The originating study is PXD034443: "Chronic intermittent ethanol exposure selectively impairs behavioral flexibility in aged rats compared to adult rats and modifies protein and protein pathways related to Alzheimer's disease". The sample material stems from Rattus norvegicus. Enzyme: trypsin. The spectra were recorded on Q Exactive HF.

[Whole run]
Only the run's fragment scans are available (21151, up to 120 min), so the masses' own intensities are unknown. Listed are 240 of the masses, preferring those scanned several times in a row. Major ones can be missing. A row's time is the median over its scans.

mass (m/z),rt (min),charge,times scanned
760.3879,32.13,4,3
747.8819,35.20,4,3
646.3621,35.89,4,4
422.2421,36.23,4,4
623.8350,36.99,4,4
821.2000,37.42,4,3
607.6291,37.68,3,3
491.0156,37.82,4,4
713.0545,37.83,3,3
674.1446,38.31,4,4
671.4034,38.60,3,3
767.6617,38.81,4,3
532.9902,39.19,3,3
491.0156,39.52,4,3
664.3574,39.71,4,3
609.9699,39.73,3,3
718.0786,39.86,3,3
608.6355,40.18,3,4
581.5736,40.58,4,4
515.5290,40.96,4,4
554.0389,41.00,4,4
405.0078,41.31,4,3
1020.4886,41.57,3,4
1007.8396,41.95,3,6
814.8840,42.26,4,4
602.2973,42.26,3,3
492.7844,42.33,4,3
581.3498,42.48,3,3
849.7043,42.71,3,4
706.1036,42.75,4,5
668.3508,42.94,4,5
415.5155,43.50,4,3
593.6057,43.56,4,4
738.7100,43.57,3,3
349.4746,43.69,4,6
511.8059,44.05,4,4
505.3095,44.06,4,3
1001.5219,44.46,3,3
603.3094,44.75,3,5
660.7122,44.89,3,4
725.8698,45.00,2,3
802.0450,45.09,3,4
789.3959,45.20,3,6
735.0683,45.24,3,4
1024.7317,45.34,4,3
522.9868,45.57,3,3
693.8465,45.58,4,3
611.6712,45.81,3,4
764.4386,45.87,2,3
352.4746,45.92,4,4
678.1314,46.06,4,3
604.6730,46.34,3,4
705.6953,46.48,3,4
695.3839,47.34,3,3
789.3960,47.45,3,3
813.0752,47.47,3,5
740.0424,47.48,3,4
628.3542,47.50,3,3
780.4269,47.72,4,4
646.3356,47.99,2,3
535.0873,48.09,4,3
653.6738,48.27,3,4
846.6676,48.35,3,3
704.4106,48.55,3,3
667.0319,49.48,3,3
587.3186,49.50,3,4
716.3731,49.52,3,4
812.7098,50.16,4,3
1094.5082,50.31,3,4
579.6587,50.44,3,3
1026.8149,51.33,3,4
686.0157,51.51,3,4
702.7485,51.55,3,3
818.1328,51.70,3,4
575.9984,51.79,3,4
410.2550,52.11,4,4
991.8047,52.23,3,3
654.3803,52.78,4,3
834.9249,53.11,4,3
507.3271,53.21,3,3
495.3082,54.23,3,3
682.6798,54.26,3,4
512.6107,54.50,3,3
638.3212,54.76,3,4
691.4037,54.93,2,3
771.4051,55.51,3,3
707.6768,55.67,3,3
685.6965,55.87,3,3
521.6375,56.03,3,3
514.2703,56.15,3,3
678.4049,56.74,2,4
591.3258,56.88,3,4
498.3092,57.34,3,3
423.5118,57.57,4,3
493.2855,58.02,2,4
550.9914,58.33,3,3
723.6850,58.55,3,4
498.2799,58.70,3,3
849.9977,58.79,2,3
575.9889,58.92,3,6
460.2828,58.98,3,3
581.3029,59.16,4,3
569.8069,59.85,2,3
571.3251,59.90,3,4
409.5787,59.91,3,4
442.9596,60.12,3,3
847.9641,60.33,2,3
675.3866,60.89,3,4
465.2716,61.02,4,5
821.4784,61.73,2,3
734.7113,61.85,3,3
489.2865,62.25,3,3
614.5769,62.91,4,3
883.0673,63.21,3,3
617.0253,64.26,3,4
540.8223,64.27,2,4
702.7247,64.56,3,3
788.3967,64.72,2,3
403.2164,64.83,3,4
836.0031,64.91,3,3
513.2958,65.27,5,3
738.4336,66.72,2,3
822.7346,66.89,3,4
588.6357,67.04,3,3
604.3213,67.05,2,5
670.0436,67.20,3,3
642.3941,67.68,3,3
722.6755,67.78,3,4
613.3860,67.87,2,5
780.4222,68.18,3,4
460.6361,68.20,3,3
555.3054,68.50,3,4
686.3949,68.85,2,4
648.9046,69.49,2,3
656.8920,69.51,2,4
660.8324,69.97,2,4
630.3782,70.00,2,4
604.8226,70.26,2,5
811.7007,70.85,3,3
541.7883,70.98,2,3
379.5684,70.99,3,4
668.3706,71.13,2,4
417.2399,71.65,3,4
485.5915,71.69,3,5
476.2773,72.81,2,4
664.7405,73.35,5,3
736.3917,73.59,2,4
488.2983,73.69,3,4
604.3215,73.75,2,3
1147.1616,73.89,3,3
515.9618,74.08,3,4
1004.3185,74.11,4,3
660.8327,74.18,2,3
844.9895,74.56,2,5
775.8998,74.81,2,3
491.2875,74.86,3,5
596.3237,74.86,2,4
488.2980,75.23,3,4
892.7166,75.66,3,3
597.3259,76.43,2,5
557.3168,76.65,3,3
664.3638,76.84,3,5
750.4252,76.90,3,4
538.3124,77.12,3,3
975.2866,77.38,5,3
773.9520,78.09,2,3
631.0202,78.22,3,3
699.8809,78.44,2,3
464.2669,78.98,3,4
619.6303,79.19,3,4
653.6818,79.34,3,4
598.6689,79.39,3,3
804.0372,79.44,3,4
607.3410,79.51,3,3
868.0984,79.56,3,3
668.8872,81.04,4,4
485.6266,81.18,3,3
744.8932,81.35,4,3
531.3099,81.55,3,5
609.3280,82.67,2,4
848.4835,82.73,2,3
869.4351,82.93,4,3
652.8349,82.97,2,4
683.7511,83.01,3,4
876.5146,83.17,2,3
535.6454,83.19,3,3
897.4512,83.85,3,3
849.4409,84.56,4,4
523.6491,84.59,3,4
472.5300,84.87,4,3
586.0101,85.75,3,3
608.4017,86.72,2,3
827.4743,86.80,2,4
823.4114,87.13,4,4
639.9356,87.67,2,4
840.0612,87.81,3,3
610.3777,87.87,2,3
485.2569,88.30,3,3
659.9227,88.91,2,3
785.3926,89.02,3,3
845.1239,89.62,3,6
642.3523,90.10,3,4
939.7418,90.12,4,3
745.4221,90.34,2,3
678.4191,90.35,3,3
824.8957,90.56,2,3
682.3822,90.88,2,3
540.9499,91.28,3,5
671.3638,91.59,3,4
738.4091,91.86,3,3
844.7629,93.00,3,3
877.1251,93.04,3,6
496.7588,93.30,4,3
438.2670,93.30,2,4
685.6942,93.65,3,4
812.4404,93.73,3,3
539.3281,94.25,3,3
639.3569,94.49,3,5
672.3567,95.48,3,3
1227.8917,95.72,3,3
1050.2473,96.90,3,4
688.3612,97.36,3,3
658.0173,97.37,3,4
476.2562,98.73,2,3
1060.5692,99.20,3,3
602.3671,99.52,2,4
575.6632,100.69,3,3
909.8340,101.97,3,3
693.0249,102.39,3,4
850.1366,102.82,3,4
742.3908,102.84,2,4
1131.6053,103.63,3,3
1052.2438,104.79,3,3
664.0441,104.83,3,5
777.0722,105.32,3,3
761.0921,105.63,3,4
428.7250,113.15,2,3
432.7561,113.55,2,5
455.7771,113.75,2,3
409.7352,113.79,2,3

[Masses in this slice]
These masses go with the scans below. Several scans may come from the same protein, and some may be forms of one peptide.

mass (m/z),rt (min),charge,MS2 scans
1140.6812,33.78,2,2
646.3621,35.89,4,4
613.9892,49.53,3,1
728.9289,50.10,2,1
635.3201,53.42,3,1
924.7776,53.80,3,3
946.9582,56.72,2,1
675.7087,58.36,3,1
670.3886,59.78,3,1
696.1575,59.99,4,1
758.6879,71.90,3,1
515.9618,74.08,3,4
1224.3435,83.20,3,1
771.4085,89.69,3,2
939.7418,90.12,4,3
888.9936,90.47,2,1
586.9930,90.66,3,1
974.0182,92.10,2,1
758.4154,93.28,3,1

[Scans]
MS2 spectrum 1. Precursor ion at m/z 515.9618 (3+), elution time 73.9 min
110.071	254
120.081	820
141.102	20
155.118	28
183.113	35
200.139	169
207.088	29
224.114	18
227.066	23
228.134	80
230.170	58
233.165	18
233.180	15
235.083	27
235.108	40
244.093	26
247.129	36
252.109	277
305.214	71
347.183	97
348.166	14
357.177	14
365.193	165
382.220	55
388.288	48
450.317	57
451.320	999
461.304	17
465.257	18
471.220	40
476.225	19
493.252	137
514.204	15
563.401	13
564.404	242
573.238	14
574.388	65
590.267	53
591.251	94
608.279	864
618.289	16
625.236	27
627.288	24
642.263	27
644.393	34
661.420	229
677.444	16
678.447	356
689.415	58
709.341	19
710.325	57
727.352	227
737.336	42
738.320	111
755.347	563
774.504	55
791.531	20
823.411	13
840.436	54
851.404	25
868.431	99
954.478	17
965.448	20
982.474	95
Potential peptides:
  HNLQDFINIK[TMTpro] (99%)
Protein: Microtubule-associated protein 1B (Map1b, P15205)
Peaks accounted for:
110.071	254	H immonium
120.081	820	F immonium
141.102	20	n/a
155.118	28	n/a
183.113	35	n/a
200.139	169	internal NL-CO
207.088	29	n/a
224.114	18	a2
227.066	23	n/a
228.134	80	internal NL
230.170	58	n/a
233.165	18	n/a
233.180	15	n/a
235.083	27	b2-NH3
235.108	40	n/a
244.093	26	internal QD
247.129	36	b4++
252.109	277	b2
305.214	71	cleaved tag
347.183	97	b3-H2O
348.166	14	b3-NH3
357.177	14	internal LQD
365.193	165	b3
382.220	55	n/a
388.288	48	n/a
450.317	57	n/a
451.320	999	y1
461.304	17	n/a
465.257	18	a4
471.220	40	internal NLQD
476.225	19	b4-NH3
493.252	137	b4
514.204	15	n/a
563.401	13	n/a
564.404	242	y2
573.238	14	n/a
574.388	65	n/a
590.267	53	b5-H2O
591.251	94	b5-NH3
608.279	864	b5
618.289	16	n/a
625.236	27	n/a
627.288	24	n/a
642.263	27	n/a
644.393	34	n/a
661.420	229	y3-NH3
677.444	16	n/a
678.447	356	y3
689.415	58	n/a
709.341	19	n/a
710.325	57	n/a
727.352	227	a6
737.336	42	b6-H2O
738.320	111	b6-NH3
755.347	563	b6
774.504	55	y4-NH3
791.531	20	y4
823.411	13	n/a
840.436	54	a7
851.404	25	b7-NH3
868.431	99	b7
954.478	17	a8
965.448	20	b8-NH3
982.474	95	b8

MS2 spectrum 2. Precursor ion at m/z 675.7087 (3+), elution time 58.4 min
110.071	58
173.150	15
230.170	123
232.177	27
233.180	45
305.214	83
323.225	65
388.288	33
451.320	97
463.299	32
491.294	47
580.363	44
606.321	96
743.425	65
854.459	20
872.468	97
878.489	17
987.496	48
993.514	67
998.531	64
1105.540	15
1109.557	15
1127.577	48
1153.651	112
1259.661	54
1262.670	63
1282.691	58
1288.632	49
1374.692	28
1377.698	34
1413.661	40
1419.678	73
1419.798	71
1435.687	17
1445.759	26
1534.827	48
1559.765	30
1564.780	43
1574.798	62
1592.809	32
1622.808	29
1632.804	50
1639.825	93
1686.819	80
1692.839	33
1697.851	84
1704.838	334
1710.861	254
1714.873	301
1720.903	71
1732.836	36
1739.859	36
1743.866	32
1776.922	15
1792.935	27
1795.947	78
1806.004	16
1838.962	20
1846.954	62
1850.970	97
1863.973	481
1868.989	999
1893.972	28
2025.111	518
Potential peptides:
  [TMTpro]-WDK[TMTpro]DEYEK[TMTpro] (99%)
Protein: Zinc finger matrin-type protein 2 (Zmat2, A6J341)
Peaks accounted for:
110.071	58	n/a
173.150	15	n/a
230.170	123	n/a
232.177	27	n/a
233.180	45	n/a
305.214	83	cleaved tag
323.225	65	n/a
388.288	33	n/a
451.320	97	y1
463.299	32	a1
491.294	47	b1
580.363	44	y2
606.321	96	b2
743.425	65	y3
854.459	20	y4-H2O
872.468	97	y4
878.489	17	n/a
987.496	48	y5
993.514	67	n/a
998.531	64	n/a
1105.540	15	n/a
1109.557	15	n/a
1127.577	48	n/a
1153.651	112	b4
1259.661	54	n/a
1262.670	63	n/a
1282.691	58	b5
1288.632	49	n/a
1374.692	28	n/a
1377.698	34	n/a
1413.661	40	n/a
1419.678	73	n/a
1419.798	71	y6
1435.687	17	n/a
1445.759	26	b6
1534.827	48	y7
1559.765	30	n/a
1564.780	43	n/a
1574.798	62	b7
1592.809	32	n/a
1622.808	29	n/a
1632.804	50	n/a
1639.825	93	n/a
1686.819	80	n/a
1692.839	33	n/a
1697.851	84	n/a
1704.838	334	n/a
1710.861	254	n/a
1714.873	301	n/a
1720.903	71	n/a
1732.836	36	n/a
1739.859	36	n/a
1743.866	32	n/a
1776.922	15	n/a
1792.935	27	n/a
1795.947	78	n/a
1806.004	16	n/a
1838.962	20	n/a
1846.954	62	n/a
1850.970	97	n/a
1863.973	481	n/a
1868.989	999	n/a
1893.972	28	n/a
2025.111	518	p

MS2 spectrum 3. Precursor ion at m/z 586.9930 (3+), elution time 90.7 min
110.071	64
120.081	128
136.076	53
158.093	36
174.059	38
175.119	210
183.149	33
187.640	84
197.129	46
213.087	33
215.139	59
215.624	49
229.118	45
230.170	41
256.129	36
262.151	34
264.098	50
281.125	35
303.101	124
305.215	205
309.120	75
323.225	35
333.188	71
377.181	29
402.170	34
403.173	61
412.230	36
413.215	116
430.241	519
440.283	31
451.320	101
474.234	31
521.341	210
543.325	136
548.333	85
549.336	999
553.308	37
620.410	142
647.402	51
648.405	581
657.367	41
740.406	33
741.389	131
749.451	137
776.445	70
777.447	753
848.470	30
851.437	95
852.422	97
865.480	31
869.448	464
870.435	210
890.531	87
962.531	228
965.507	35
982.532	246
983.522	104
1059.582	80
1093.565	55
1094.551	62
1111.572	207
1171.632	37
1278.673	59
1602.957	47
Potential peptides:
  [TMTpro]-PFVELE[Dehydrated]TNLPASR (75%)
  [TMTpro]-PFVELET[Dehydrated]NLPASR (15%)
Protein: D-dopachrome decarboxylase (Ddt, P80254)
Peaks accounted for, assuming the first:
110.071	64	n/a
120.081	128	F immonium
136.076	53	n/a
158.093	36	y1-NH3
174.059	38	n/a
175.119	210	y1
183.149	33	n/a
187.640	84	n/a
197.129	46	n/a
213.087	33	internal E[Dehydrated]T
215.139	59	n/a
215.624	49	y4++
229.118	45	internal VE
230.170	41	n/a
256.129	36	internal PAS
262.151	34	y2
264.098	50	n/a
281.125	35	n/a
303.101	124	n/a
305.215	205	cleaved tag
309.120	75	n/a
323.225	35	n/a
333.188	71	y3
377.181	29	n/a
402.170	34	n/a
403.173	61	n/a
412.230	36	y4-H2O
413.215	116	y4-NH3
430.241	519	y4
440.283	31	n/a
451.320	101	n/a
474.234	31	n/a
521.341	210	a2
543.325	136	y5
548.333	85	n/a
549.336	999	b2
553.308	37	n/a
620.410	142	a3
647.402	51	n/a
648.405	581	b3
657.367	41	y6
740.406	33	y7-H2O
741.389	131	y7-NH3
749.451	137	a4
776.445	70	n/a
777.447	753	b4
848.470	30	n/a
851.437	95	y8-H2O
852.422	97	y8-NH3
865.480	31	n/a
869.448	464	y8
870.435	210	n/a
890.531	87	b5
962.531	228	n/a
965.507	35	y9-NH3
982.532	246	y9
983.522	104	n/a
1059.582	80	n/a
1093.565	55	y10-H2O
1094.551	62	y10-NH3
1111.572	207	y10
1171.632	37	n/a
1278.673	59	n/a
1602.957	47	n/a

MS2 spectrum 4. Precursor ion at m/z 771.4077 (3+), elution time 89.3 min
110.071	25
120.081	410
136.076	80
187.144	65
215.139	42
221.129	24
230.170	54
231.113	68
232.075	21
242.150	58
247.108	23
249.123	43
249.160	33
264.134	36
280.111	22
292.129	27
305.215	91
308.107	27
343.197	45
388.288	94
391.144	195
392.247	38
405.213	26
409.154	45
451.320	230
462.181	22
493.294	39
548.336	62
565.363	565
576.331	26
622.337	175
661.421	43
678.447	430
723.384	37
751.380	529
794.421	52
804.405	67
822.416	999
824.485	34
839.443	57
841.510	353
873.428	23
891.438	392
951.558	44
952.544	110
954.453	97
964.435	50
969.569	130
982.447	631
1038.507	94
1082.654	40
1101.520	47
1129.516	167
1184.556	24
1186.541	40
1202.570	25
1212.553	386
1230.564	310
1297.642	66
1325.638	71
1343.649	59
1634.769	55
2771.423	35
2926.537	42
Potential peptides:
  [TMTpro]-STEEAC[Carbamidomethyl]FTLQYLNK[TMTpro] (99%)
Protein: Microtubule-associated protein 1B (Map1b, P15205)
Peaks accounted for:
110.071	25	n/a
120.081	410	F immonium
136.076	80	Y immonium
187.144	65	internal TL-CO
215.139	42	internal TL
221.129	24	internal FT-CO
230.170	54	n/a
231.113	68	internal FT-H2O
232.075	21	internal AC[Carbamidomethyl]
242.150	58	internal LQ
247.108	23	n/a
249.123	43	internal FT
249.160	33	n/a
264.134	36	internal QY-CO
280.111	22	internal C[Carbamidomethyl]F-CO
292.129	27	internal QY
305.215	91	cleaved tag
308.107	27	internal C[Carbamidomethyl]F
343.197	45	internal TLQ
388.288	94	n/a
391.144	195	internal C[Carbamidomethyl]FT-H2O
392.247	38	b1
405.213	26	internal LQY
409.154	45	internal C[Carbamidomethyl]FT
451.320	230	y1
462.181	22	n/a
493.294	39	b2
548.336	62	y2-NH3
565.363	565	y2
576.331	26	n/a
622.337	175	b3
661.421	43	y3-NH3
678.447	430	y3
723.384	37	a4
751.380	529	b4
794.421	52	a5
804.405	67	b5-H2O
822.416	999	b5
824.485	34	y4-NH3
839.443	57	n/a
841.510	353	y4
873.428	23	n/a
891.438	392	n/a
951.558	44	n/a
952.544	110	y5-NH3
954.453	97	a6
964.435	50	b6-H2O
969.569	130	y5
982.447	631	b6
1038.507	94	n/a
1082.654	40	y6
1101.520	47	a7
1129.516	167	b7
1184.556	24	n/a
1186.541	40	n/a
1202.570	25	a8
1212.553	386	b8-H2O
1230.564	310	b8
1297.642	66	n/a
1325.638	71	b9-H2O
1343.649	59	b9
1634.769	55	b11
2771.423	35	n/a
2926.537	42	n/a

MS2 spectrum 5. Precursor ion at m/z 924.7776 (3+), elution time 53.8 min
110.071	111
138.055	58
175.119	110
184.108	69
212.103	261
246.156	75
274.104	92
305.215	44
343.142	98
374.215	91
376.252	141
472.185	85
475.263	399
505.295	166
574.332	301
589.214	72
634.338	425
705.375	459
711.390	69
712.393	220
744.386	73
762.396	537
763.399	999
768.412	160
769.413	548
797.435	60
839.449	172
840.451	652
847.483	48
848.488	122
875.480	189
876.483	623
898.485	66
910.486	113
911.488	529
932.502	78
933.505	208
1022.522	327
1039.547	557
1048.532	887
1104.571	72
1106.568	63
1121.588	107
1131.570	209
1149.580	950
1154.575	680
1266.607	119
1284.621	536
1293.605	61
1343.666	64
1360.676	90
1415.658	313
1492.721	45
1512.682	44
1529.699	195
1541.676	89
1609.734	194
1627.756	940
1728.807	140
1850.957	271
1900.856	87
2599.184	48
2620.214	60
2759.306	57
Potential peptides:
  [TMTpro]-AEEAGIGDTPNMEDQAAGHVTQAR (99%)
Protein: a variant or close relative of Microtubule-associated protein tau (Mapt, P19332)
Peaks accounted for:
110.071	111	H immonium
138.055	58	n/a
175.119	110	y1
184.108	69	n/a
212.103	261	n/a
246.156	75	y2
274.104	92	internal GDT
305.215	44	cleaved tag
343.142	98	internal PNM
374.215	91	y3
376.252	141	b1
472.185	85	internal PNME
475.263	399	y4
505.295	166	b2
574.332	301	y5
589.214	72	n/a
634.338	425	b3
705.375	459	b4
711.390	69	y6
712.393	220	n/a
744.386	73	b5-H2O
762.396	537	b5
763.399	999	n/a
768.412	160	y7
769.413	548	n/a
797.435	60	n/a
839.449	172	y8
840.451	652	n/a
847.483	48	a6
848.488	122	n/a
875.480	189	b6
876.483	623	n/a
898.485	66	n/a
910.486	113	y9
911.488	529	n/a
932.502	78	b7
933.505	208	n/a
1022.522	327	n/a
1039.547	557	n/a
1048.532	887	n/a
1104.571	72	n/a
1106.568	63	n/a
1121.588	107	n/a
1131.570	209	n/a
1149.580	950	n/a
1154.575	680	n/a
1266.607	119	n/a
1284.621	536	n/a
1293.605	61	n/a
1343.666	64	n/a
1360.676	90	n/a
1415.658	313	n/a
1492.721	45	n/a
1512.682	44	n/a
1529.699	195	n/a
1541.676	89	n/a
1609.734	194	n/a
1627.756	940	n/a
1728.807	140	n/a
1850.957	271	n/a
1900.856	87	n/a
2599.184	48	n/a
2620.214	60	n/a
2759.306	57	n/a

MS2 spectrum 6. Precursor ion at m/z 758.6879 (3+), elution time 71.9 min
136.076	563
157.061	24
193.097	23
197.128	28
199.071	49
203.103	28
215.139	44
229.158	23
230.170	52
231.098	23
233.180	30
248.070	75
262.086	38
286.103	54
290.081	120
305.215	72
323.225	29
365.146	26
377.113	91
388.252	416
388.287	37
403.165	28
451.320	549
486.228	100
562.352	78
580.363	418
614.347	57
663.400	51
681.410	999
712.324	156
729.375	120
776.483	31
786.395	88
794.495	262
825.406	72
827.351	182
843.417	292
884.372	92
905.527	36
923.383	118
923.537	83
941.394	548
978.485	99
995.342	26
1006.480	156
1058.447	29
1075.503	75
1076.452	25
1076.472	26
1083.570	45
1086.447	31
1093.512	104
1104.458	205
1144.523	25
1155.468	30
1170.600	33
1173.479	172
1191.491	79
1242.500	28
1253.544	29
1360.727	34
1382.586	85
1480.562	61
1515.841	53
Potential peptides:
  [TMTpro]-T[Phospho]PEDGGYSC[Carbamidomethyl]EITEK[TMTpro] (99%)
Protein: Microtubule-associated protein 1B (Map1b, P15205)
Peaks accounted for:
136.076	563	Y immonium
157.061	24	n/a
193.097	23	n/a
197.128	28	internal IT-H2O
199.071	49	n/a
203.103	28	internal TE-CO
215.139	44	internal IT
229.158	23	n/a
230.170	52	n/a
231.098	23	internal TE
233.180	30	n/a
248.070	75	internal SC[Carbamidomethyl]
262.086	38	internal C[Carbamidomethyl]E-CO
286.103	54	n/a
290.081	120	internal C[Carbamidomethyl]E
305.215	72	cleaved tag
323.225	29	n/a
365.146	26	internal GGYS
377.113	91	internal SC[Carbamidomethyl]E
388.252	416	n/a
388.287	37	n/a
403.165	28	internal C[Carbamidomethyl]EI
451.320	549	y1
486.228	100	b1
562.352	78	y2-H2O
580.363	418	y2
614.347	57	b3-H3PO4
663.400	51	y3-H2O
681.410	999	y3
712.324	156	b3
729.375	120	b4-H3PO4
776.483	31	y4-H2O
786.395	88	b5-H3PO4
794.495	262	y4
825.406	72	n/a
827.351	182	b4
843.417	292	b6-H3PO4
884.372	92	b5
905.527	36	y5-H2O
923.383	118	b6-H2O
923.537	83	y5
941.394	548	b6
978.485	99	n/a
995.342	26	n/a
1006.480	156	b7-H3PO4
1058.447	29	n/a
1075.503	75	n/a
1076.452	25	n/a
1076.472	26	n/a
1083.570	45	y6
1086.447	31	b7-H2O
1093.512	104	b8-H3PO4
1104.458	205	b7
1144.523	25	n/a
1155.468	30	n/a
1170.600	33	y7
1173.479	172	b8-H2O
1191.491	79	b8
1242.500	28	n/a
1253.544	29	b9-H3PO4
1360.727	34	n/a
1382.586	85	b10-H3PO4
1480.562	61	b10
1515.841	53	n/a

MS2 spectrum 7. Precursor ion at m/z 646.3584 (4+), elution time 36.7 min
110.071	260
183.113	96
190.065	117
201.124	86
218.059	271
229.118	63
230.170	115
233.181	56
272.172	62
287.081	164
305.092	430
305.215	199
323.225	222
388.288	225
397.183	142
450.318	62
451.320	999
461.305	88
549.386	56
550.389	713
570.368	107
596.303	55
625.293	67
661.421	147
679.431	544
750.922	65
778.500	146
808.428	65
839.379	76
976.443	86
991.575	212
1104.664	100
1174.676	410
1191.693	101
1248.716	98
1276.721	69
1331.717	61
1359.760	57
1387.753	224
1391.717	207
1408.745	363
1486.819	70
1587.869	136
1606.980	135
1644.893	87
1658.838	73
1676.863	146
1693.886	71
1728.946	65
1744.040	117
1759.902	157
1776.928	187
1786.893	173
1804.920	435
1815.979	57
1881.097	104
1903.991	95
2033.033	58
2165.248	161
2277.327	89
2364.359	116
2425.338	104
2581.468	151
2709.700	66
Potential peptides:
  C[Carbamidomethyl]GSLGNIHHK[TMTpro]PGGGQVEVK[TMTpro] (99%)
Protein: Microtubule-associated protein tau (Mapt, P19332)
Peaks accounted for:
110.071	260	H immonium
183.113	96	internal SL-H2O
190.065	117	a2
201.124	86	internal SL
218.059	271	b2
229.118	63	internal VE
230.170	115	n/a
233.181	56	n/a
272.172	62	n/a
287.081	164	b3-H2O
305.092	430	b3
305.215	199	cleaved tag
323.225	222	n/a
388.288	225	n/a
397.183	142	internal PGGGQ
450.318	62	n/a
451.320	999	y1
461.305	88	n/a
549.386	56	n/a
550.389	713	y2
570.368	107	internal HK[TMTpro]
596.303	55	n/a
625.293	67	n/a
661.421	147	y3-H2O
679.431	544	y3
750.922	65	n/a
778.500	146	y4
808.428	65	n/a
839.379	76	b8
976.443	86	b9
991.575	212	n/a
1104.664	100	n/a
1174.676	410	y9
1191.693	101	n/a
1248.716	98	n/a
1276.721	69	n/a
1331.717	61	n/a
1359.760	57	n/a
1387.753	224	n/a
1391.717	207	b10-NH3
1408.745	363	b10
1486.819	70	n/a
1587.869	136	n/a
1606.980	135	y10
1644.893	87	n/a
1658.838	73	b14-H2O
1676.863	146	b14
1693.886	71	n/a
1728.946	65	n/a
1744.040	117	y11
1759.902	157	n/a
1776.928	187	a15
1786.893	173	n/a
1804.920	435	b15
1815.979	57	n/a
1881.097	104	y12
1903.991	95	b16
2033.033	58	b17
2165.248	161	y15
2277.327	89	n/a
2364.359	116	n/a
2425.338	104	n/a
2581.468	151	n/a
2709.700	66	n/a

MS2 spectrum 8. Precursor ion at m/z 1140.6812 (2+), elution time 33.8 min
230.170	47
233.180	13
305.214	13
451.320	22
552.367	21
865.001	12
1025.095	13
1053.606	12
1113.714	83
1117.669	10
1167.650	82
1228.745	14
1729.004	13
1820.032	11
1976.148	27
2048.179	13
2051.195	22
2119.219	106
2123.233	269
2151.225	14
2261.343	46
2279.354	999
Potential peptides:
  [TMTpro]-GEEK[TMTpro]DK[TMTpro]ETK[TMTpro] (90%)
Protein: Microtubule-associated protein 1B (Map1b, P15205)
Peaks accounted for:
230.170	47	n/a
233.180	13	n/a
305.214	13	cleaved tag
451.320	22	y1
552.367	21	y2
865.001	12	b7++
1025.095	13	n/a
1053.606	12	n/a
1113.714	83	y4
1117.669	10	n/a
1167.650	82	b5
1228.745	14	y5
1729.004	13	b7
1820.032	11	n/a
1976.148	27	n/a
2048.179	13	n/a
2051.195	22	n/a
2119.219	106	n/a
2123.233	269	n/a
2151.225	14	n/a
2261.343	46	n/a
2279.354	999	n/a

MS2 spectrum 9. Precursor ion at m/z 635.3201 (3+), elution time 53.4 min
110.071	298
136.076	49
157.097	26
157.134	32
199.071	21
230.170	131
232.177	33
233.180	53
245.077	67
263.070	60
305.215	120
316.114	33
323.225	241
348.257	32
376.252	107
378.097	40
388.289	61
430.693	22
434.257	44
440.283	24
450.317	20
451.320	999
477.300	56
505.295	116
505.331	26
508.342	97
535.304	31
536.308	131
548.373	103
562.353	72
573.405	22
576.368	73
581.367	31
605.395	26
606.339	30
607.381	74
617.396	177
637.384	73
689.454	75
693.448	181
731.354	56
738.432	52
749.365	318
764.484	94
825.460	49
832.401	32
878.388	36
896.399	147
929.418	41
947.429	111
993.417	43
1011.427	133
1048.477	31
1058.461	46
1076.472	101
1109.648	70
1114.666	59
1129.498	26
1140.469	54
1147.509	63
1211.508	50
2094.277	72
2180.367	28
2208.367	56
Potential peptides:
  [TMTpro]-AEEDM[Oxidation]DEALEK[TMTpro] (99%)
Protein: Microtubule-associated protein 1B (Map1b, P15205)
Peaks accounted for:
110.071	298	n/a
136.076	49	n/a
157.097	26	n/a
157.134	32	n/a
199.071	21	n/a
230.170	131	n/a
232.177	33	n/a
233.180	53	n/a
245.077	67	internal ED
263.070	60	internal DM[Oxidation]
305.215	120	cleaved tag
316.114	33	internal DEA
323.225	241	n/a
348.257	32	a1
376.252	107	b1
378.097	40	internal DM[Oxidation]D
388.289	61	n/a
430.693	22	n/a
434.257	44	n/a
440.283	24	n/a
450.317	20	n/a
451.320	999	y1
477.300	56	a2
505.295	116	b2
505.331	26	n/a
508.342	97	n/a
535.304	31	n/a
536.308	131	n/a
548.373	103	n/a
562.353	72	y2-H2O
573.405	22	n/a
576.368	73	n/a
581.367	31	n/a
605.395	26	n/a
606.339	30	a3
607.381	74	n/a
617.396	177	n/a
637.384	73	n/a
689.454	75	n/a
693.448	181	y3
731.354	56	b4-H2O
738.432	52	n/a
749.365	318	b4
764.484	94	y4
825.460	49	n/a
832.401	32	b5-CH4SO
878.388	36	b5-H2O
896.399	147	b5
929.418	41	n/a
947.429	111	b6-CH4SO
993.417	43	b6-H2O
1011.427	133	b6
1048.477	31	n/a
1058.461	46	n/a
1076.472	101	b7-CH4SO
1109.648	70	n/a
1114.666	59	n/a
1129.498	26	n/a
1140.469	54	b7
1147.509	63	b8-CH4SO
1211.508	50	b8
2094.277	72	n/a
2180.367	28	n/a
2208.367	56	n/a

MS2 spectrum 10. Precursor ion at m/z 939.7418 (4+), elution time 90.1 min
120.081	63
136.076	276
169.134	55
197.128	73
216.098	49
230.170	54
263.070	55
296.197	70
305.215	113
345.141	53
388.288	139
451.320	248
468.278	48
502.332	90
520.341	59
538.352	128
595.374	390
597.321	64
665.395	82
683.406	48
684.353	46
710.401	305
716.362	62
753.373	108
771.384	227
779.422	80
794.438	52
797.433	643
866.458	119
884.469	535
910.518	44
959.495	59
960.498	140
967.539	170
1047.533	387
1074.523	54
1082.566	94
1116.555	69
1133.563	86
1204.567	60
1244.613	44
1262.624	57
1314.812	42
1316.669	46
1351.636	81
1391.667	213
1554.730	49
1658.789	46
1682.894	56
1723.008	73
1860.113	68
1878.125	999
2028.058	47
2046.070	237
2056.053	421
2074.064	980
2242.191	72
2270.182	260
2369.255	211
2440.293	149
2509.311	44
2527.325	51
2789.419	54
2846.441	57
Potential peptides:
  [TMTpro]-YESSLYSQEYSK[TMTpro]PVVASFN[Deamidated]GLSDGSK[TMTpro] (99%)
Protein: Microtubule-associated protein 1B (Map1b, P15205)
Peaks accounted for:
120.081	63	F immonium
136.076	276	Y immonium
169.134	55	internal PV-CO
197.128	73	internal PV
216.098	49	internal SQ
230.170	54	n/a
263.070	55	n/a
296.197	70	internal PVV
305.215	113	cleaved tag
345.141	53	internal SQE
388.288	139	n/a
451.320	248	y1
468.278	48	b1
502.332	90	n/a
520.341	59	y2-H2O
538.352	128	y2
595.374	390	y3
597.321	64	b2
665.395	82	internal YSK[TMTpro]-H2O
683.406	48	internal YSK[TMTpro]
684.353	46	b3
710.401	305	y4
716.362	62	n/a
753.373	108	b4-H2O
771.384	227	b4
779.422	80	y5-H2O
794.438	52	n/a
797.433	643	y5
866.458	119	b5-H2O
884.469	535	b5
910.518	44	y6
959.495	59	n/a
960.498	140	n/a
967.539	170	y7
1047.533	387	b6
1074.523	54	n/a
1082.566	94	y8
1116.555	69	b7-H2O
1133.563	86	n/a
1204.567	60	n/a
1244.613	44	b8-H2O
1262.624	57	b8
1314.812	42	n/a
1316.669	46	y10
1351.636	81	n/a
1391.667	213	b9
1554.730	49	b10
1658.789	46	n/a
1682.894	56	y14
1723.008	73	n/a
1860.113	68	n/a
1878.125	999	n/a
2028.058	47	n/a
2046.070	237	a12
2056.053	421	b12-H2O
2074.064	980	b12
2242.191	72	a14
2270.182	260	b14
2369.255	211	b15
2440.293	149	b16
2509.311	44	b17-H2O
2527.325	51	b17
2789.419	54	b19
2846.441	57	b20

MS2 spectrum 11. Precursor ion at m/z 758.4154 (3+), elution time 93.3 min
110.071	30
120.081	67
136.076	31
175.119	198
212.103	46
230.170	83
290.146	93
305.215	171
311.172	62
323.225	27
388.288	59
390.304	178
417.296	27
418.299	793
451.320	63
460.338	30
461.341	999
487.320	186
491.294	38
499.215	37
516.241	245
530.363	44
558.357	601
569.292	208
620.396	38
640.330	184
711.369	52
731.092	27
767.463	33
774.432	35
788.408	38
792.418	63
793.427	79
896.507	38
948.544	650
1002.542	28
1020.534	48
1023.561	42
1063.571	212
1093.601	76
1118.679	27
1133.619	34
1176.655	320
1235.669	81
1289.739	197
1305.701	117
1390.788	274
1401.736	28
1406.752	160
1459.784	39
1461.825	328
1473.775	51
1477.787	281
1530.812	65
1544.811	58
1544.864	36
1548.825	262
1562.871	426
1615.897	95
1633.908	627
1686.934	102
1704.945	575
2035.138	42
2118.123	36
Potential peptides:
  [TMTpro]-LC[Trioxidation]AATATILDK[TMTpro]PEDR (90%)
Protein: D-dopachrome decarboxylase (Ddt, P80254)
Peaks accounted for:
110.071	30	n/a
120.081	67	n/a
136.076	31	n/a
175.119	198	y1
212.103	46	n/a
230.170	83	n/a
290.146	93	y2
305.215	171	cleaved tag
311.172	62	n/a
323.225	27	n/a
388.288	59	n/a
390.304	178	a1
417.296	27	n/a
418.299	793	b1
451.320	63	n/a
460.338	30	n/a
461.341	999	n/a
487.320	186	n/a
491.294	38	n/a
499.215	37	y4-NH3
516.241	245	y4
530.363	44	internal K[TMTpro]P
558.357	601	n/a
569.292	208	b2
620.396	38	n/a
640.330	184	b3
711.369	52	b4
731.092	27	n/a
767.463	33	n/a
774.432	35	internal DK[TMTpro]PE
788.408	38	n/a
792.418	63	n/a
793.427	79	n/a
896.507	38	n/a
948.544	650	y5
1002.542	28	n/a
1020.534	48	n/a
1023.561	42	n/a
1063.571	212	y6
1093.601	76	n/a
1118.679	27	n/a
1133.619	34	n/a
1176.655	320	y7
1235.669	81	n/a
1289.739	197	y8
1305.701	117	n/a
1390.788	274	y9
1401.736	28	n/a
1406.752	160	n/a
1459.784	39	n/a
1461.825	328	y10
1473.775	51	n/a
1477.787	281	n/a
1530.812	65	n/a
1544.811	58	n/a
1544.864	36	y11-H2O
1548.825	262	n/a
1562.871	426	y11
1615.897	95	y12-H2O
1633.908	627	y12
1686.934	102	y13-H2O
1704.945	575	y13
2035.138	42	n/a
2118.123	36	n/a

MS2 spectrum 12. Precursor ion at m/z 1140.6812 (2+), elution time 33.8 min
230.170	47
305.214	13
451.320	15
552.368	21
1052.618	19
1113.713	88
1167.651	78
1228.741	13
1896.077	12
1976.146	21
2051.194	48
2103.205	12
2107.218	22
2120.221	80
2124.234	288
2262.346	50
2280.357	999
Same precursor as scan 8 and at about the same time. Recurring here: scan 8's b5, y1, y2, y4 and y5.
Potential peptides:
  [TMTpro]-GEEK[TMTpro]DK[TMTpro]ETK[TMTpro] (90%)
Protein: Microtubule-associated protein 1B (Map1b, P15205)
Peaks accounted for:
230.170	47	n/a
305.214	13	cleaved tag
451.320	15	y1
552.368	21	y2
1052.618	19	b4
1113.713	88	y4
1167.651	78	b5
1228.741	13	y5
1896.077	12	n/a
1976.146	21	n/a
2051.194	48	n/a
2103.205	12	n/a
2107.218	22	n/a
2120.221	80	n/a
2124.234	288	n/a
2262.346	50	n/a
2280.357	999	p

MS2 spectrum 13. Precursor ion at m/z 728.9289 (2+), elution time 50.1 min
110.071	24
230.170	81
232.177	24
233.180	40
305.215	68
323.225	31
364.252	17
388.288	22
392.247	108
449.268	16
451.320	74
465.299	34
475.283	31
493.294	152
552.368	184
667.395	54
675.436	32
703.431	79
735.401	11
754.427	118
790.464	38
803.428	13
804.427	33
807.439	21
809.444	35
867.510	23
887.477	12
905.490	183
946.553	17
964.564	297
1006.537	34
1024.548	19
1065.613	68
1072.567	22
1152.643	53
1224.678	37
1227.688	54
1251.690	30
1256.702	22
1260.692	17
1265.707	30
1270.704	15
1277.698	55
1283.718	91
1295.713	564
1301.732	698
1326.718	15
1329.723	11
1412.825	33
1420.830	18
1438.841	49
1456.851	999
Potential peptides:
  [TMTpro]-STPLSDTK[TMTpro] (99%)
Protein: Microtubule-associated protein 1B (Map1b, P15205)
Peaks accounted for:
110.071	24	n/a
230.170	81	n/a
232.177	24	n/a
233.180	40	n/a
305.215	68	cleaved tag
323.225	31	n/a
364.252	17	a1
388.288	22	n/a
392.247	108	b1
449.268	16	n/a
451.320	74	y1
465.299	34	a2
475.283	31	b2-H2O
493.294	152	b2
552.368	184	y2
667.395	54	y3
675.436	32	a4
703.431	79	b4
735.401	11	n/a
754.427	118	y4
790.464	38	b5
803.428	13	n/a
804.427	33	n/a
807.439	21	n/a
809.444	35	n/a
867.510	23	y5
887.477	12	b6-H2O
905.490	183	b6
946.553	17	y6-H2O
964.564	297	y6
1006.537	34	b7
1024.548	19	n/a
1065.613	68	y7
1072.567	22	n/a
1152.643	53	n/a
1224.678	37	n/a
1227.688	54	n/a
1251.690	30	n/a
1256.702	22	n/a
1260.692	17	n/a
1265.707	30	n/a
1270.704	15	n/a
1277.698	55	n/a
1283.718	91	n/a
1295.713	564	n/a
1301.732	698	n/a
1326.718	15	n/a
1329.723	11	n/a
1412.825	33	n/a
1420.830	18	n/a
1438.841	49	n/a
1456.851	999	p

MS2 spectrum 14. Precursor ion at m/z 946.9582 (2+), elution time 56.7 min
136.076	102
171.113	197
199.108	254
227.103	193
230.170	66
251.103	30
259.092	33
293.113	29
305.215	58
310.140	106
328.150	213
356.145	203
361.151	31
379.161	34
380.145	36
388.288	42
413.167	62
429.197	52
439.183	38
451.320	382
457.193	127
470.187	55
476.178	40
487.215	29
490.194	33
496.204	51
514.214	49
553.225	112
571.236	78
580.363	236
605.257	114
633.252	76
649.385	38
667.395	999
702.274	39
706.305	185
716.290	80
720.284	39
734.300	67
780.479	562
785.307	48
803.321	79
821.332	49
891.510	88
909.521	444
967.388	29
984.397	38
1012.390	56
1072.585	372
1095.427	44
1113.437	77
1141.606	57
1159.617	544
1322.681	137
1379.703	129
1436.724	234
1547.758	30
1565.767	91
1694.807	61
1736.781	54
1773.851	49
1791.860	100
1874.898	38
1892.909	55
Potential peptides:
  TPEEGGYSYEISEK[TMTpro] (99%)
Protein: Microtubule-associated protein 1B (Map1b, P15205)
Peaks accounted for:
136.076	102	Y immonium
171.113	197	a2
199.108	254	b2
227.103	193	internal PE
230.170	66	n/a
251.103	30	internal YS
259.092	33	internal EE
293.113	29	internal YE
305.215	58	cleaved tag
310.140	106	b3-H2O
328.150	213	b3
356.145	203	internal PEE
361.151	31	n/a
379.161	34	n/a
380.145	36	internal SYE
388.288	42	n/a
413.167	62	internal PEEG
429.197	52	a4
439.183	38	b4-H2O
451.320	382	y1
457.193	127	b4
470.187	55	internal PEEGG
476.178	40	n/a
487.215	29	n/a
490.194	33	n/a
496.204	51	b5-H2O
514.214	49	b5
553.225	112	b6-H2O
571.236	78	b6
580.363	236	y2
605.257	114	n/a
633.252	76	internal PEEGGY
649.385	38	y3-H2O
667.395	999	y3
702.274	39	n/a
706.305	185	a7
716.290	80	b7-H2O
720.284	39	n/a
734.300	67	b7
780.479	562	y4
785.307	48	n/a
803.321	79	b8-H2O
821.332	49	b8
891.510	88	y5-H2O
909.521	444	y5
967.388	29	n/a
984.397	38	b9
1012.390	56	n/a
1072.585	372	y6
1095.427	44	b10-H2O
1113.437	77	b10
1141.606	57	y7-H2O
1159.617	544	y7
1322.681	137	y8
1379.703	129	y9
1436.724	234	y10
1547.758	30	y11-H2O
1565.767	91	y11
1694.807	61	y12
1736.781	54	n/a
1773.851	49	y13-H2O
1791.860	100	y13
1874.898	38	n/a
1892.909	55	p

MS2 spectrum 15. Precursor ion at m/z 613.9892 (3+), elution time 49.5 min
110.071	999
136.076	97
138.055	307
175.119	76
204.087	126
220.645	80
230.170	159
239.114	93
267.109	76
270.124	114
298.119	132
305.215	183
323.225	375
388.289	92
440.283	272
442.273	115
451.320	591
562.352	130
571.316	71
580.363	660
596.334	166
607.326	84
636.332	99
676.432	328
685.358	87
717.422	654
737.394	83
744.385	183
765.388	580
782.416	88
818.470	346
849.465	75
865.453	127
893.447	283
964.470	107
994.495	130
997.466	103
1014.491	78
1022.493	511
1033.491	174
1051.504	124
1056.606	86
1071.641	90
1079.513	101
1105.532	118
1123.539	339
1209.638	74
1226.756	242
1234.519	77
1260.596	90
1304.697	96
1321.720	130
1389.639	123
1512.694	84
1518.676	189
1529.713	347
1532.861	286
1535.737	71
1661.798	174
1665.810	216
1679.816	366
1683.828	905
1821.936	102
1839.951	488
Potential peptides:
  [TMTpro]-E[Dehydrated]WYQETHEK[TMTpro] (85%)
  other (15%)
Protein: Microtubule-associated protein 1B (Map1b, P15205)
Peaks accounted for:
110.071	999	H immonium
136.076	97	Y immonium
138.055	307	n/a
175.119	76	n/a
204.087	126	n/a
220.645	80	n/a
230.170	159	n/a
239.114	93	internal TH
267.109	76	internal HE
270.124	114	n/a
298.119	132	n/a
305.215	183	cleaved tag
323.225	375	n/a
388.289	92	n/a
440.283	272	n/a
442.273	115	n/a
451.320	591	y1
562.352	130	y2-H2O
571.316	71	n/a
580.363	660	y2
596.334	166	n/a
607.326	84	n/a
636.332	99	n/a
676.432	328	n/a
685.358	87	n/a
717.422	654	y3
737.394	83	a3
744.385	183	n/a
765.388	580	b3
782.416	88	n/a
818.470	346	y4
849.465	75	n/a
865.453	127	a4
893.447	283	b4
964.470	107	n/a
994.495	130	a5
997.466	103	n/a
1014.491	78	n/a
1022.493	511	b5
1033.491	174	n/a
1051.504	124	n/a
1056.606	86	n/a
1071.641	90	n/a
1079.513	101	n/a
1105.532	118	b6-H2O
1123.539	339	b6
1209.638	74	n/a
1226.756	242	n/a
1234.519	77	n/a
1260.596	90	b7
1304.697	96	n/a
1321.720	130	n/a
1389.639	123	b8
1512.694	84	n/a
1518.676	189	n/a
1529.713	347	n/a
1532.861	286	n/a
1535.737	71	n/a
1661.798	174	n/a
1665.810	216	n/a
1679.816	366	n/a
1683.828	905	n/a
1821.936	102	n/a
1839.951	488	p

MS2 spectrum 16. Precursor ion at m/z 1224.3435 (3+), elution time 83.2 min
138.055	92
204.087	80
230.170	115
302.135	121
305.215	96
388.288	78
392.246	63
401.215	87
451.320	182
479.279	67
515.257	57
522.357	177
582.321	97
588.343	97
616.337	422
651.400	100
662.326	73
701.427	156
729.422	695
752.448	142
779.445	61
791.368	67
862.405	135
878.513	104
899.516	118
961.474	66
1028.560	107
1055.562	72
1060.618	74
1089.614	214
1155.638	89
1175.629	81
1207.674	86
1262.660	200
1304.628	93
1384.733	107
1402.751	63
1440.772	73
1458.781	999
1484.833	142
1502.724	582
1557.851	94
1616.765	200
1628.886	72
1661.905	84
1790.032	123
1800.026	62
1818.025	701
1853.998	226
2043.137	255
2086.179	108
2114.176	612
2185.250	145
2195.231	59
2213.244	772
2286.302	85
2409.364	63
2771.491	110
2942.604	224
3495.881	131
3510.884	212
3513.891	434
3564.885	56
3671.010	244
Potential peptides:
  [TMTpro]-SSHLPTEVTEK[TMTpro]PQAVPVSFEFTEAK[TMTpro] (99%)
Protein: Microtubule-associated protein 1B (Map1b, P15205)
Peaks accounted for:
138.055	92	n/a
204.087	80	n/a
230.170	115	n/a
302.135	121	internal TEA
305.215	96	cleaved tag
388.288	78	n/a
392.246	63	b1
401.215	87	n/a
451.320	182	y1
479.279	67	b2
515.257	57	n/a
522.357	177	y2
582.321	97	n/a
588.343	97	a3
616.337	422	b3
651.400	100	y3
662.326	73	n/a
701.427	156	a4
729.422	695	b4
752.448	142	y4
779.445	61	n/a
791.368	67	n/a
862.405	135	n/a
878.513	104	n/a
899.516	118	y5
961.474	66	n/a
1028.560	107	y6
1055.562	72	n/a
1060.618	74	n/a
1089.614	214	n/a
1155.638	89	b8
1175.629	81	y7
1207.674	86	n/a
1262.660	200	y8
1304.628	93	n/a
1384.733	107	n/a
1402.751	63	n/a
1440.772	73	y10-H2O
1458.781	999	y10
1484.833	142	n/a
1502.724	582	n/a
1557.851	94	y11
1616.765	200	n/a
1628.886	72	y12
1661.905	84	n/a
1790.032	123	a11
1800.026	62	b11-H2O
1818.025	701	b11
1853.998	226	y14
2043.137	255	b13
2086.179	108	a14
2114.176	612	b14
2185.250	145	a15
2195.231	59	b15-H2O
2213.244	772	b15
2286.302	85	y15
2409.364	63	b17
2771.491	110	n/a
2942.604	224	y21
3495.881	131	n/a
3510.884	212	n/a
3513.891	434	n/a
3564.885	56	n/a
3671.010	244	p

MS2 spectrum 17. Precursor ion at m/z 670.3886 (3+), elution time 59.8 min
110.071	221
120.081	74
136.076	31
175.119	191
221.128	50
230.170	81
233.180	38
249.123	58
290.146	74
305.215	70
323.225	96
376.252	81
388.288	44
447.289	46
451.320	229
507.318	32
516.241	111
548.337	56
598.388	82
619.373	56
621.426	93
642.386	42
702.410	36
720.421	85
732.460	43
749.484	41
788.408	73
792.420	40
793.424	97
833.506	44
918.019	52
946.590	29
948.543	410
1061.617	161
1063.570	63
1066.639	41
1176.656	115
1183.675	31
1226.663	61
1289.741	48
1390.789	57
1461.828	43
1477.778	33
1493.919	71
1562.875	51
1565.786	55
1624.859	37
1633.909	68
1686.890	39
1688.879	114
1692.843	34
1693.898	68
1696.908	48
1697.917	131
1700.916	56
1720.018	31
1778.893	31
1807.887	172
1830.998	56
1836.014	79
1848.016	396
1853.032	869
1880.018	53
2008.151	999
Relative to scan 11, the neutral mass is about 264.08 Da lighter. Recurring here: scan 11's y5, y6, y7, y8, y9, y10, y11 and y12. Shifted by that mass: that scan's b3 to 376.252 (b1 here), b4 to 447.289 (b2 here).
Potential peptides:
  [TMTpro]-AATATILDK[TMTpro]PEDR (99%)
Protein: D-dopachrome decarboxylase (Ddt, P80254)
Peaks accounted for:
110.071	221	n/a
120.081	74	n/a
136.076	31	n/a
175.119	191	y1
221.128	50	n/a
230.170	81	n/a
233.180	38	n/a
249.123	58	n/a
290.146	74	y2
305.215	70	cleaved tag
323.225	96	n/a
376.252	81	b1
388.288	44	n/a
447.289	46	b2
451.320	229	n/a
507.318	32	n/a
516.241	111	y4
548.337	56	b3
598.388	82	n/a
619.373	56	b4
621.426	93	n/a
642.386	42	n/a
702.410	36	b5-H2O
720.421	85	b5
732.460	43	n/a
749.484	41	n/a
788.408	73	n/a
792.420	40	n/a
793.424	97	n/a
833.506	44	b6
918.019	52	b12++
946.590	29	b7
948.543	410	y5
1061.617	161	b8
1063.570	63	y6
1066.639	41	n/a
1176.656	115	y7
1183.675	31	n/a
1226.663	61	n/a
1289.741	48	y8
1390.789	57	y9
1461.828	43	y10
1477.778	33	n/a
1493.919	71	b9
1562.875	51	y11
1565.786	55	n/a
1624.859	37	n/a
1633.909	68	y12
1686.890	39	n/a
1688.879	114	n/a
1692.843	34	n/a
1693.898	68	n/a
1696.908	48	n/a
1697.917	131	n/a
1700.916	56	n/a
1720.018	31	b11
1778.893	31	n/a
1807.887	172	n/a
1830.998	56	n/a
1836.014	79	n/a
1848.016	396	n/a
1853.032	869	n/a
1880.018	53	n/a
2008.151	999	n/a

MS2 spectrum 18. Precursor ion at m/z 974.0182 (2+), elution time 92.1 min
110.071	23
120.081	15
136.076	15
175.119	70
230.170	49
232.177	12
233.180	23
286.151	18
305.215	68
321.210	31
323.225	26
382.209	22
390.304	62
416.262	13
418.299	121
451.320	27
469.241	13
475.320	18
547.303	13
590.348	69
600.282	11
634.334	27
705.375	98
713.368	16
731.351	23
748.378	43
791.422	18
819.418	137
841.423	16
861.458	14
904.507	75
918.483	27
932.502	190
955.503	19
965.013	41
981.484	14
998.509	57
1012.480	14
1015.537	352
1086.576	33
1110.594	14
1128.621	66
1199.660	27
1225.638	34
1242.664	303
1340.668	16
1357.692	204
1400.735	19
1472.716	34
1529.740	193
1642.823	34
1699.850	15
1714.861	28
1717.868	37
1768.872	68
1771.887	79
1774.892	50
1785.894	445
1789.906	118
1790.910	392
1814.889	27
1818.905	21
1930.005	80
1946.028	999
Potential peptides:
  [TMTpro]-IGDDNLPGINSMLQR (99%)
Protein: Microtubule-associated protein 1B (Map1b, P15205)
Peaks accounted for:
110.071	23	n/a
120.081	15	n/a
136.076	15	n/a
175.119	70	y1
230.170	49	n/a
232.177	12	n/a
233.180	23	n/a
286.151	18	y2-NH3
305.215	68	cleaved tag
321.210	31	n/a
323.225	26	n/a
382.209	22	internal NLPG
390.304	62	a1
416.262	13	y3
418.299	121	b1
451.320	27	n/a
469.241	13	internal PGINS
475.320	18	b2
547.303	13	y4
590.348	69	b3
600.282	11	internal PGINSM
634.334	27	y5
705.375	98	b4
713.368	16	n/a
731.351	23	y6-NH3
748.378	43	y6
791.422	18	a5
819.418	137	b5
841.423	16	n/a
861.458	14	y7
904.507	75	a6
918.483	27	y8
932.502	190	b6
955.503	19	n/a
965.013	41	p-H2O++
981.484	14	n/a
998.509	57	y9-NH3
1012.480	14	n/a
1015.537	352	y9
1086.576	33	b8
1110.594	14	n/a
1128.621	66	y10
1199.660	27	b9
1225.638	34	y11-NH3
1242.664	303	y11
1340.668	16	y12-NH3
1357.692	204	y12
1400.735	19	b11
1472.716	34	y13
1529.740	193	y14
1642.823	34	n/a
1699.850	15	n/a
1714.861	28	n/a
1717.868	37	n/a
1768.872	68	n/a
1771.887	79	n/a
1774.892	50	n/a
1785.894	445	n/a
1789.906	118	n/a
1790.910	392	n/a
1814.889	27	n/a
1818.905	21	n/a
1930.005	80	n/a
1946.028	999	n/a

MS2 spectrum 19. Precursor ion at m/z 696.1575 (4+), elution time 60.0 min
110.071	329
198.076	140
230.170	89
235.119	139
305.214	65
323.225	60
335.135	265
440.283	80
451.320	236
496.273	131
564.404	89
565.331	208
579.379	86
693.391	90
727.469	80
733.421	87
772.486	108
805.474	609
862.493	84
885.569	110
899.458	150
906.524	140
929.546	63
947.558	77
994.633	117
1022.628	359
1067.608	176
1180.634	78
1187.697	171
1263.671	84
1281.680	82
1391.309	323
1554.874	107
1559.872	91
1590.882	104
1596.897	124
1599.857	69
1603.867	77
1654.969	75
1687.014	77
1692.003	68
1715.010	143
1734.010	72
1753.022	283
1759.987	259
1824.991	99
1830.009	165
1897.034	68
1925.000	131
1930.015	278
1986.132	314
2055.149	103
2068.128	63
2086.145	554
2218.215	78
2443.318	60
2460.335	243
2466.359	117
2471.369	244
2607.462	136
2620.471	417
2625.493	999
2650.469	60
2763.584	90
Potential peptides: unknown

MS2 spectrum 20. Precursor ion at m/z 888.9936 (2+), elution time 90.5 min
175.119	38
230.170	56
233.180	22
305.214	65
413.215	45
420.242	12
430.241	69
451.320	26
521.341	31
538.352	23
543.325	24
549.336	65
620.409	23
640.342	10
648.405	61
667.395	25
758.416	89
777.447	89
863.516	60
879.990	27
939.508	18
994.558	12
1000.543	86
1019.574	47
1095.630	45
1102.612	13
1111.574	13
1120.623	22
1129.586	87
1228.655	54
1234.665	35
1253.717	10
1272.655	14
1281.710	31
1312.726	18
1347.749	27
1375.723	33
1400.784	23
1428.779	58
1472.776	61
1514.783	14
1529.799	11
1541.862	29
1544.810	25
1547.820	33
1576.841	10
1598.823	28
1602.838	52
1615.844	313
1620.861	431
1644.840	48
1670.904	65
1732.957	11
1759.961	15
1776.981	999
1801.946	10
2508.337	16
Potential peptides:
  [TMTpro]-PFVELETNLPASR (99%)
Protein: D-dopachrome decarboxylase (Ddt, P80254)
Peaks accounted for:
175.119	38	y1
230.170	56	n/a
233.180	22	n/a
305.214	65	cleaved tag
413.215	45	y4-NH3
420.242	12	n/a
430.241	69	y4
451.320	26	n/a
521.341	31	a2
538.352	23	n/a
543.325	24	y5
549.336	65	b2
620.409	23	a3
640.342	10	y6-NH3
648.405	61	b3
667.395	25	n/a
758.416	89	y7
777.447	89	b4
863.516	60	n/a
879.990	27	p-H2O++
939.508	18	n/a
994.558	12	n/a
1000.543	86	y9
1019.574	47	b6
1095.630	45	n/a
1102.612	13	b7-H2O
1111.574	13	y10-H2O
1120.623	22	b7
1129.586	87	y10
1228.655	54	y11
1234.665	35	b8
1253.717	10	n/a
1272.655	14	n/a
1281.710	31	n/a
1312.726	18	n/a
1347.749	27	b9
1375.723	33	y12
1400.784	23	n/a
1428.779	58	n/a
1472.776	61	n/a
1514.783	14	n/a
1529.799	11	n/a
1541.862	29	n/a
1544.810	25	n/a
1547.820	33	n/a
1576.841	10	n/a
1598.823	28	n/a
1602.838	52	n/a
1615.844	313	n/a
1620.861	431	n/a
1644.840	48	n/a
1670.904	65	n/a
1732.957	11	n/a
1759.961	15	n/a
1776.981	999	p
1801.946	10	n/a
2508.337	16	n/a

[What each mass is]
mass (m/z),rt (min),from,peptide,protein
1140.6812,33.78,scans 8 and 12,[TMTpro]-GEEK[TMTpro]DK[TMTpro]ETK[TMTpro],Map1b
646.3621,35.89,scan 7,C[Carbamidomethyl]GSLGNIHHK[TMTpro]PGGGQVEVK[TMTpro],Mapt
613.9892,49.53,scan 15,[TMTpro]-E[Dehydrated]WYQETHEK[TMTpro],Map1b
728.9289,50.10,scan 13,[TMTpro]-STPLSDTK[TMTpro],Map1b
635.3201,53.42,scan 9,[TMTpro]-AEEDM[Oxidation]DEALEK[TMTpro],Map1b
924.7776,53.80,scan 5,[TMTpro]-AEEAGIGDTPNMEDQAAGHVTQAR,a variant or close relative of Mapt
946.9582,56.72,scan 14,TPEEGGYSYEISEK[TMTpro],Map1b
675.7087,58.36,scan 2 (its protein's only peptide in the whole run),[TMTpro]-WDK[TMTpro]DEYEK[TMTpro],Zmat2 (rests on one peptide)
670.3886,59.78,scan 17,[TMTpro]-AATATILDK[TMTpro]PEDR,Ddt
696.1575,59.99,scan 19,no label,-
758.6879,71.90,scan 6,[TMTpro]-T[Phospho]PEDGGYSC[Carbamidomethyl]EITEK[TMTpro],Map1b
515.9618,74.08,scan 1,HNLQDFINIK[TMTpro],Map1b
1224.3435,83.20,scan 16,[TMTpro]-SSHLPTEVTEK[TMTpro]PQAVPVSFEFTEAK[TMTpro],Map1b
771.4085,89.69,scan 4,[TMTpro]-STEEAC[Carbamidomethyl]FTLQYLNK[TMTpro],Map1b
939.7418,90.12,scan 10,[TMTpro]-YESSLYSQEYSK[TMTpro]PVVASFN[Deamidated]GLSDGSK[TMTpro],Map1b
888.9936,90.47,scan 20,[TMTpro]-PFVELETNLPASR,Ddt
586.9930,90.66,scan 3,[TMTpro]-PFVELE[Dehydrated]TNLPASR (site uncertain),Ddt
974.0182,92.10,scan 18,[TMTpro]-IGDDNLPGINSMLQR,Map1b
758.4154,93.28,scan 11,[TMTpro]-LC[Trioxidation]AATATILDK[TMTpro]PEDR,Ddt

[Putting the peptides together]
- Scans 1, 4, 6, 8, 9, 10, 12, 13, 14, 15, 16 and 18: 11 peptides of Microtubule-associated protein 1B (Map1b, P15205). These scans cover residues 204-213, 312-326, 377-390, 740-747, 993-1003, 1159-1184, 1338-1362, 1925-1938, 1942-1955, 2306-2314 and 2424-2432 of its 2461 residues.
- Scans 3, 11, 17 and 20: 3 peptides of D-dopachrome decarboxylase (Ddt, P80254). These scans cover residues 2-14 and 23-37 of its 118 residues.
- Scans 5 and 7: 2 peptides of Microtubule-associated protein tau (Mapt, P19332) or of its close relatives.